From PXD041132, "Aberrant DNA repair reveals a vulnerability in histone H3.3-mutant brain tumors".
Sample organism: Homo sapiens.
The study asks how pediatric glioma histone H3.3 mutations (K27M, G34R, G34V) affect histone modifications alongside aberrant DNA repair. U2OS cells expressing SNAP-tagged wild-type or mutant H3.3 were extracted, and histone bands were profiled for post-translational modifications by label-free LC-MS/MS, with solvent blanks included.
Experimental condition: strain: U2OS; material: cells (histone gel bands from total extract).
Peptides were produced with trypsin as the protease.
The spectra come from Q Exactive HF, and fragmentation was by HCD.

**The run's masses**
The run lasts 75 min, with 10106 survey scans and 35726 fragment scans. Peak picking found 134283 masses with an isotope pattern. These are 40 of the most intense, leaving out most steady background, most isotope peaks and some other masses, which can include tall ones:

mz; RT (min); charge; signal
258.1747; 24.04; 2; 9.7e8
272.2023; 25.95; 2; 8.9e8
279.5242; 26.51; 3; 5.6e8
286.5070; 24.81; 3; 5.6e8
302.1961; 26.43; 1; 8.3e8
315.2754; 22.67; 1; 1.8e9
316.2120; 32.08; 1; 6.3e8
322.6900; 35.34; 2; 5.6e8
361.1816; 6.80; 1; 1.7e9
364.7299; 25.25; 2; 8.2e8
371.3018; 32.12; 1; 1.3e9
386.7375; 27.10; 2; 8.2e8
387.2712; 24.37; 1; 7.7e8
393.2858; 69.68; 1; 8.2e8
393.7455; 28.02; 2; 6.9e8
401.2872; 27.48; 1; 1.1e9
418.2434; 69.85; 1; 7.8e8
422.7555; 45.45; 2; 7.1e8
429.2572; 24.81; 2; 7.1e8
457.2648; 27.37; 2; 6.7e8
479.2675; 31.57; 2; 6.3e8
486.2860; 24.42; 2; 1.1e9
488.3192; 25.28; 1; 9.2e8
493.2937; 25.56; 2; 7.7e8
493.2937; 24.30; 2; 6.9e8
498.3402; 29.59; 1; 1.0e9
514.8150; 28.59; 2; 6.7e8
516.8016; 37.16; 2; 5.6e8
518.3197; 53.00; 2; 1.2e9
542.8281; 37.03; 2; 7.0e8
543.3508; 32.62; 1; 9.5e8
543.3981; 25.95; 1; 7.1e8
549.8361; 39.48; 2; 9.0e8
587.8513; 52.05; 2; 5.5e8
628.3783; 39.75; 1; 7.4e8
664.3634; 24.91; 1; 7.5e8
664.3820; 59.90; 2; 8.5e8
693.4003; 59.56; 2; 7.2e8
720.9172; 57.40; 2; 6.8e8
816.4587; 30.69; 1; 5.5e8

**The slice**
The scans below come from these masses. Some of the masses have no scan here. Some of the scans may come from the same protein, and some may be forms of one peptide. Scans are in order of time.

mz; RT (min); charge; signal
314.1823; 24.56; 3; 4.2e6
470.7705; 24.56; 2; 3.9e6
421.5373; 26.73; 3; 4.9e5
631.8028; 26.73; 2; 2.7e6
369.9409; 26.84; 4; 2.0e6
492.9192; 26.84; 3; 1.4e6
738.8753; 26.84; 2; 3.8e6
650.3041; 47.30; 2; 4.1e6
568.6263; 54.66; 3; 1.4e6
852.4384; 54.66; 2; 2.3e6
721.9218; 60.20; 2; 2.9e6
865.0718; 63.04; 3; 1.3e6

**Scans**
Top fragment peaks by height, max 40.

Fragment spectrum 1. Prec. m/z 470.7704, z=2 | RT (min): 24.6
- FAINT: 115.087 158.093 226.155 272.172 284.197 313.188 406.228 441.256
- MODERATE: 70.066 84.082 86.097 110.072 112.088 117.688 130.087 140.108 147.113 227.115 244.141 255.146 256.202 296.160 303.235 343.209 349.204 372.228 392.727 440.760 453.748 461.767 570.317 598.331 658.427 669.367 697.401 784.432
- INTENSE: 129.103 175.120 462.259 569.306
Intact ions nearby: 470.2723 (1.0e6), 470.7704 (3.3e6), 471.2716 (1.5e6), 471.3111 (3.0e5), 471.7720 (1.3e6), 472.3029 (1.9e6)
Leading candidate: SRKPEAPR (99%)
Identified fragments: Imm-P = 70.066 | Imm-K-NH3 = 84.082 | Imm-R-NH3 = 112.088 | y1-NH3 = 158.093 | y1 = 175.120 | internal KP = 226.155 | b2-NH3 = 227.115 | b2 = 244.141 | y2-NH3 = 255.146 | y2 = 272.172 | y3 = 343.209 | y6++ = 349.204 | prec-H2O++ = 461.767 | prec-NH3++ = 462.259 | y5 = 569.306 | b5 = 598.331 | b6 = 669.367 | y6 = 697.401

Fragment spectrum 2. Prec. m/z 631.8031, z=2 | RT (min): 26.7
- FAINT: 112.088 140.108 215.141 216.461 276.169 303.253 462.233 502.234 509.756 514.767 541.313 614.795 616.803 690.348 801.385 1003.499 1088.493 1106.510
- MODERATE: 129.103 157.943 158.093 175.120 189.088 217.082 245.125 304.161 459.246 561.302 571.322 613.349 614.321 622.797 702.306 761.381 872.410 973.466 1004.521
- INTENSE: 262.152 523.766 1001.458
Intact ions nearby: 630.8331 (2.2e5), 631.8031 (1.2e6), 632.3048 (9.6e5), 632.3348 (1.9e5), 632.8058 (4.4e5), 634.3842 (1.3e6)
Leading candidate: SEERAEVAESR (99%)
Identified fragments: Imm-R-NH3 = 112.088 | y1-NH3 = 158.093 | y1 = 175.120 | a2 = 189.088 | b2 = 217.082 | y2-NH3 = 245.125 | y2 = 262.152 | y8++ = 459.246 | y4 = 462.233 | b4 = 502.234 | y9-H2O++ = 514.767 | y9++ = 523.766 | y5 = 561.302 | prec-H2O++ = 622.797 | y6 = 690.348 | b6 = 702.306 | y7 = 761.381 | b7 = 801.385 | b8 = 872.410 | a9 = 973.466 | b9 = 1001.458 | b10 = 1088.493

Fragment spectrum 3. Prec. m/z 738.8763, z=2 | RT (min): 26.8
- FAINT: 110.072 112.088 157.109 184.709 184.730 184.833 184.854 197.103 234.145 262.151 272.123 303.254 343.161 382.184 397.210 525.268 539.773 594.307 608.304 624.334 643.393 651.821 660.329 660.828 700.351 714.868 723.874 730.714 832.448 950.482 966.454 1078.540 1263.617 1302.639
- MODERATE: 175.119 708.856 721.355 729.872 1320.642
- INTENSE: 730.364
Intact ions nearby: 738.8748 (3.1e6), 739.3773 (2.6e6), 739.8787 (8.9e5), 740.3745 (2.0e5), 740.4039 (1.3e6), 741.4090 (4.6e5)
Leading candidate: RGPSLGASSHQHSR (99%)
Identified fragments: Imm-H = 110.072 | Imm-R-NH3 = 112.088 | y1-H2O = 157.109 | y1 = 175.119 | b2-NH3 = 197.103 | y2 = 262.151 | y3-NH3 = 382.184 | b11++ = 539.773 | b12++ = 608.304 | b13++ = 651.821 | y13++ = 660.828 | prec-H2O++ = 729.872 | prec-NH3++ = 730.364 | b10 = 950.482 | y9 = 966.454 | b11 = 1078.540 | y12 = 1263.617 | b13 = 1302.639 | y13 = 1320.642

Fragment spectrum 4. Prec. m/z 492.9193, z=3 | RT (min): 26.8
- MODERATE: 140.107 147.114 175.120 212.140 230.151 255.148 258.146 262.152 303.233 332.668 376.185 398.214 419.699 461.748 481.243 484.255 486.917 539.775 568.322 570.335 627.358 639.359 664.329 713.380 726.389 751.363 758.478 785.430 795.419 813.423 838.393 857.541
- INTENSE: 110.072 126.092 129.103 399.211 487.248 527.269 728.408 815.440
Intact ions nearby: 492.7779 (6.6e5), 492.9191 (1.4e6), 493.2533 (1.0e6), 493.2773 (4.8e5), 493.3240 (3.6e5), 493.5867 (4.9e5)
Same neutral mass as scan 3, at another charge and at about the same time. Shared peaks include scan 3's b11++, y1 and y2.
Leading candidate: RGPSLGASSHQHSR (99%)
Identified fragments: Imm-H = 110.072 | y1 = 175.120 | internal SLG = 258.146 | y2 = 262.152 | y5++ = 332.668 | y6++ = 376.185 | b4 = 398.214 | y3 = 399.211 | y7++ = 419.699 | prec-H2O+++ = 486.917 | prec-NH3+++ = 487.248 | y4 = 527.269 | b11++ = 539.775 | b6 = 568.322 | b7 = 639.359 | y5 = 664.329 | b8 = 726.389 | y6 = 751.363 | a9 = 785.430 | b9-H2O = 795.419 | b9 = 813.423 | y7 = 838.393

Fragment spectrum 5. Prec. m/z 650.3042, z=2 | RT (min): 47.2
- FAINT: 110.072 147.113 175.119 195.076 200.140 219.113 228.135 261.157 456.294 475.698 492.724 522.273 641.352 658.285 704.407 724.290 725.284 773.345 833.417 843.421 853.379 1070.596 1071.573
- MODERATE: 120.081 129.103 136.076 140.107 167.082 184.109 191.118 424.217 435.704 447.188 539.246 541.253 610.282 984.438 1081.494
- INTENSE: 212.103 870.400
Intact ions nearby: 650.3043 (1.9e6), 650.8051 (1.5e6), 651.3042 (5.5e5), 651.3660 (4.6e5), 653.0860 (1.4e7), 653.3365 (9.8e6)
Leading candidate: AFPNPYADYNK (99%)
Identified fragments: Imm-F = 120.081 | y1-H2O = 129.103 | Imm-Y = 136.076 | y1 = 147.113 | internal PN-CO = 184.109 | a2 = 191.118 | internal PN = 212.103 | b2 = 219.113 | y2 = 261.157 | y3 = 424.217 | y7++ = 435.704 | internal PYAD = 447.188 | y8++ = 492.724 | y4 = 539.246 | y9++ = 541.253 | y5 = 610.282 | internal PNPYAD = 658.285 | internal PYADYN = 724.290 | y6 = 773.345 | y7-NH3 = 853.379 | y7 = 870.400 | y8 = 984.438 | y9 = 1081.494

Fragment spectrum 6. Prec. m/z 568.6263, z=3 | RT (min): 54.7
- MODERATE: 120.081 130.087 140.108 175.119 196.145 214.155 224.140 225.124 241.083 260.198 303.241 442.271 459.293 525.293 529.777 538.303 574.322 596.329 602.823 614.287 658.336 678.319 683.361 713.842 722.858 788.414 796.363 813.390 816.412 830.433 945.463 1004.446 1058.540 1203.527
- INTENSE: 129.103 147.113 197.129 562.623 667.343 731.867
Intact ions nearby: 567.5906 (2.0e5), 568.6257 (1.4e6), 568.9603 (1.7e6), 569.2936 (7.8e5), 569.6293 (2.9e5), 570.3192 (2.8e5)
Leading candidate: QLEEELRTMDQALK (99%)
Identified fragments: y1-H2O = 129.103 | y1-NH3 = 130.087 | y1 = 147.113 | a2 = 214.155 | b2-H2O = 224.140 | b2-NH3 = 225.124 | y2 = 260.198 | y4-NH3 = 442.271 | y4 = 459.293 | y9++ = 538.303 | prec-H2O+++ = 562.623 | y5 = 574.322 | y10++ = 602.823 | b10-H2O++ = 614.287 | y11-H2O++ = 658.336 | y11++ = 667.343 | b11-H2O++ = 678.319 | b12-H2O++ = 713.842 | y12-H2O++ = 722.858 | y12++ = 731.867 | y13++ = 788.414

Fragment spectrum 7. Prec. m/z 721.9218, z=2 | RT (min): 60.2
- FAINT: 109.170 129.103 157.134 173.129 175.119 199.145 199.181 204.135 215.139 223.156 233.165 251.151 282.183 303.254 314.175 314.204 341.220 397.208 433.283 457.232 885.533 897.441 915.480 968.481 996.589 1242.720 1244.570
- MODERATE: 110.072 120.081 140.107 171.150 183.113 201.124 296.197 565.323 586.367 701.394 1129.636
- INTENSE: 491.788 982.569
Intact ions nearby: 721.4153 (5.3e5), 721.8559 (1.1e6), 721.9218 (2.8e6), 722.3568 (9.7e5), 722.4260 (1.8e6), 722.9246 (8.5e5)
Leading candidate: VTLFPK(+56.03)DVQLAR (90%)
Identified fragments: Imm-F = 120.081 | a2 = 173.129 | y1 = 175.119 | b2-H2O = 183.113 | b2 = 201.124 | internal TL = 215.139 | internal PK(+56.03) = 282.183 | b3-H2O = 296.197 | b3 = 314.204 | internal VQL = 341.220 | internal PK(+56.03)D = 397.208 | y8++ = 491.788 | y9++ = 565.323 | y5 = 586.367 | y6 = 701.394 | y8 = 982.569 | y9 = 1129.636 | y10 = 1242.720

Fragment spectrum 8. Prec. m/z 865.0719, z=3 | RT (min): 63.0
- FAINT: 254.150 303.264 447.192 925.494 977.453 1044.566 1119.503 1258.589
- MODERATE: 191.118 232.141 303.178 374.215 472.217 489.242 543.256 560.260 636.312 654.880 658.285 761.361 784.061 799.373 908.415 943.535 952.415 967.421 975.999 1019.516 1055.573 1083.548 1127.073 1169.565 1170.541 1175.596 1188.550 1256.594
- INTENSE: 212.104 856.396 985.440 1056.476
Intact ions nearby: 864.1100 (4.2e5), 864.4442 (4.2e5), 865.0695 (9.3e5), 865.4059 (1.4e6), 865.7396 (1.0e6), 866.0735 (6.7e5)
Leading candidate: AFPNPYADYNK(+56.03)SLAEGYFDAAGR (90%)
Identified fragments: a2 = 191.118 | internal PN = 212.104 | y2 = 232.141 | y3 = 303.178 | y4 = 374.215 | y5-NH3 = 472.217 | y5 = 489.242 | internal PNPYA = 543.256 | y6 = 636.312 | internal PNPYAD = 658.285 | b7 = 761.361 | y7 = 799.373 | y8 = 856.396 | y16-NH3++ = 908.415 | y9-H2O = 967.421 | y9 = 985.440 | y10 = 1056.476 | y11 = 1169.565 | y12 = 1256.594

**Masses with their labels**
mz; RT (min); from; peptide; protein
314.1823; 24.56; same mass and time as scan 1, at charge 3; SRKPEAPR; CENPA
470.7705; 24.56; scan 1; SRKPEAPR; CENPA
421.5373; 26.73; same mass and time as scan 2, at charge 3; SEERAEVAESR; TPM2 (or a close relative)
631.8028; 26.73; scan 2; SEERAEVAESR; TPM2 (or a close relative)
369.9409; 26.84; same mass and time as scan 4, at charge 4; RGPSLGASSHQHSR; CENPA
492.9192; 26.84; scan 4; RGPSLGASSHQHSR; CENPA
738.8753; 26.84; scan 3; RGPSLGASSHQHSR; CENPA
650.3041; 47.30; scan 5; AFPNPYADYNK; LANCL1
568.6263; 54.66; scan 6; QLEEELRTMDQALK; TPM2 (or a close relative)
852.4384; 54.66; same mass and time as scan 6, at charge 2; QLEEELRTMDQALK; TPM2 (or a close relative)
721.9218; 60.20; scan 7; VTLFPK(+56.03)DVQLAR; CENPA
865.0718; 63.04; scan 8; AFPNPYADYNK(+56.03)SLAEGYFDAAGR; LANCL1

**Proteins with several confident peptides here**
- Scans 1, 3, 4 and 7: 3 peptides of Histone H3-like centromeric protein A (CENPA, P49450). These scans cover residues 7-14, 29-42 and 119-130 of its 140 residues.
- Scans 2 and 6: 2 peptides of Isoform 2 of Tropomyosin beta chain (TPM2, P07951-2). These scans cover residues 179-189 and 192-205 of its 284 residues. Each could also come from a close relative.
- Scans 5 and 8: 2 peptides of Glutathione S-transferase LANCL1 (LANCL1, O43813). These scans cover residues 5-27 of its 399 residues.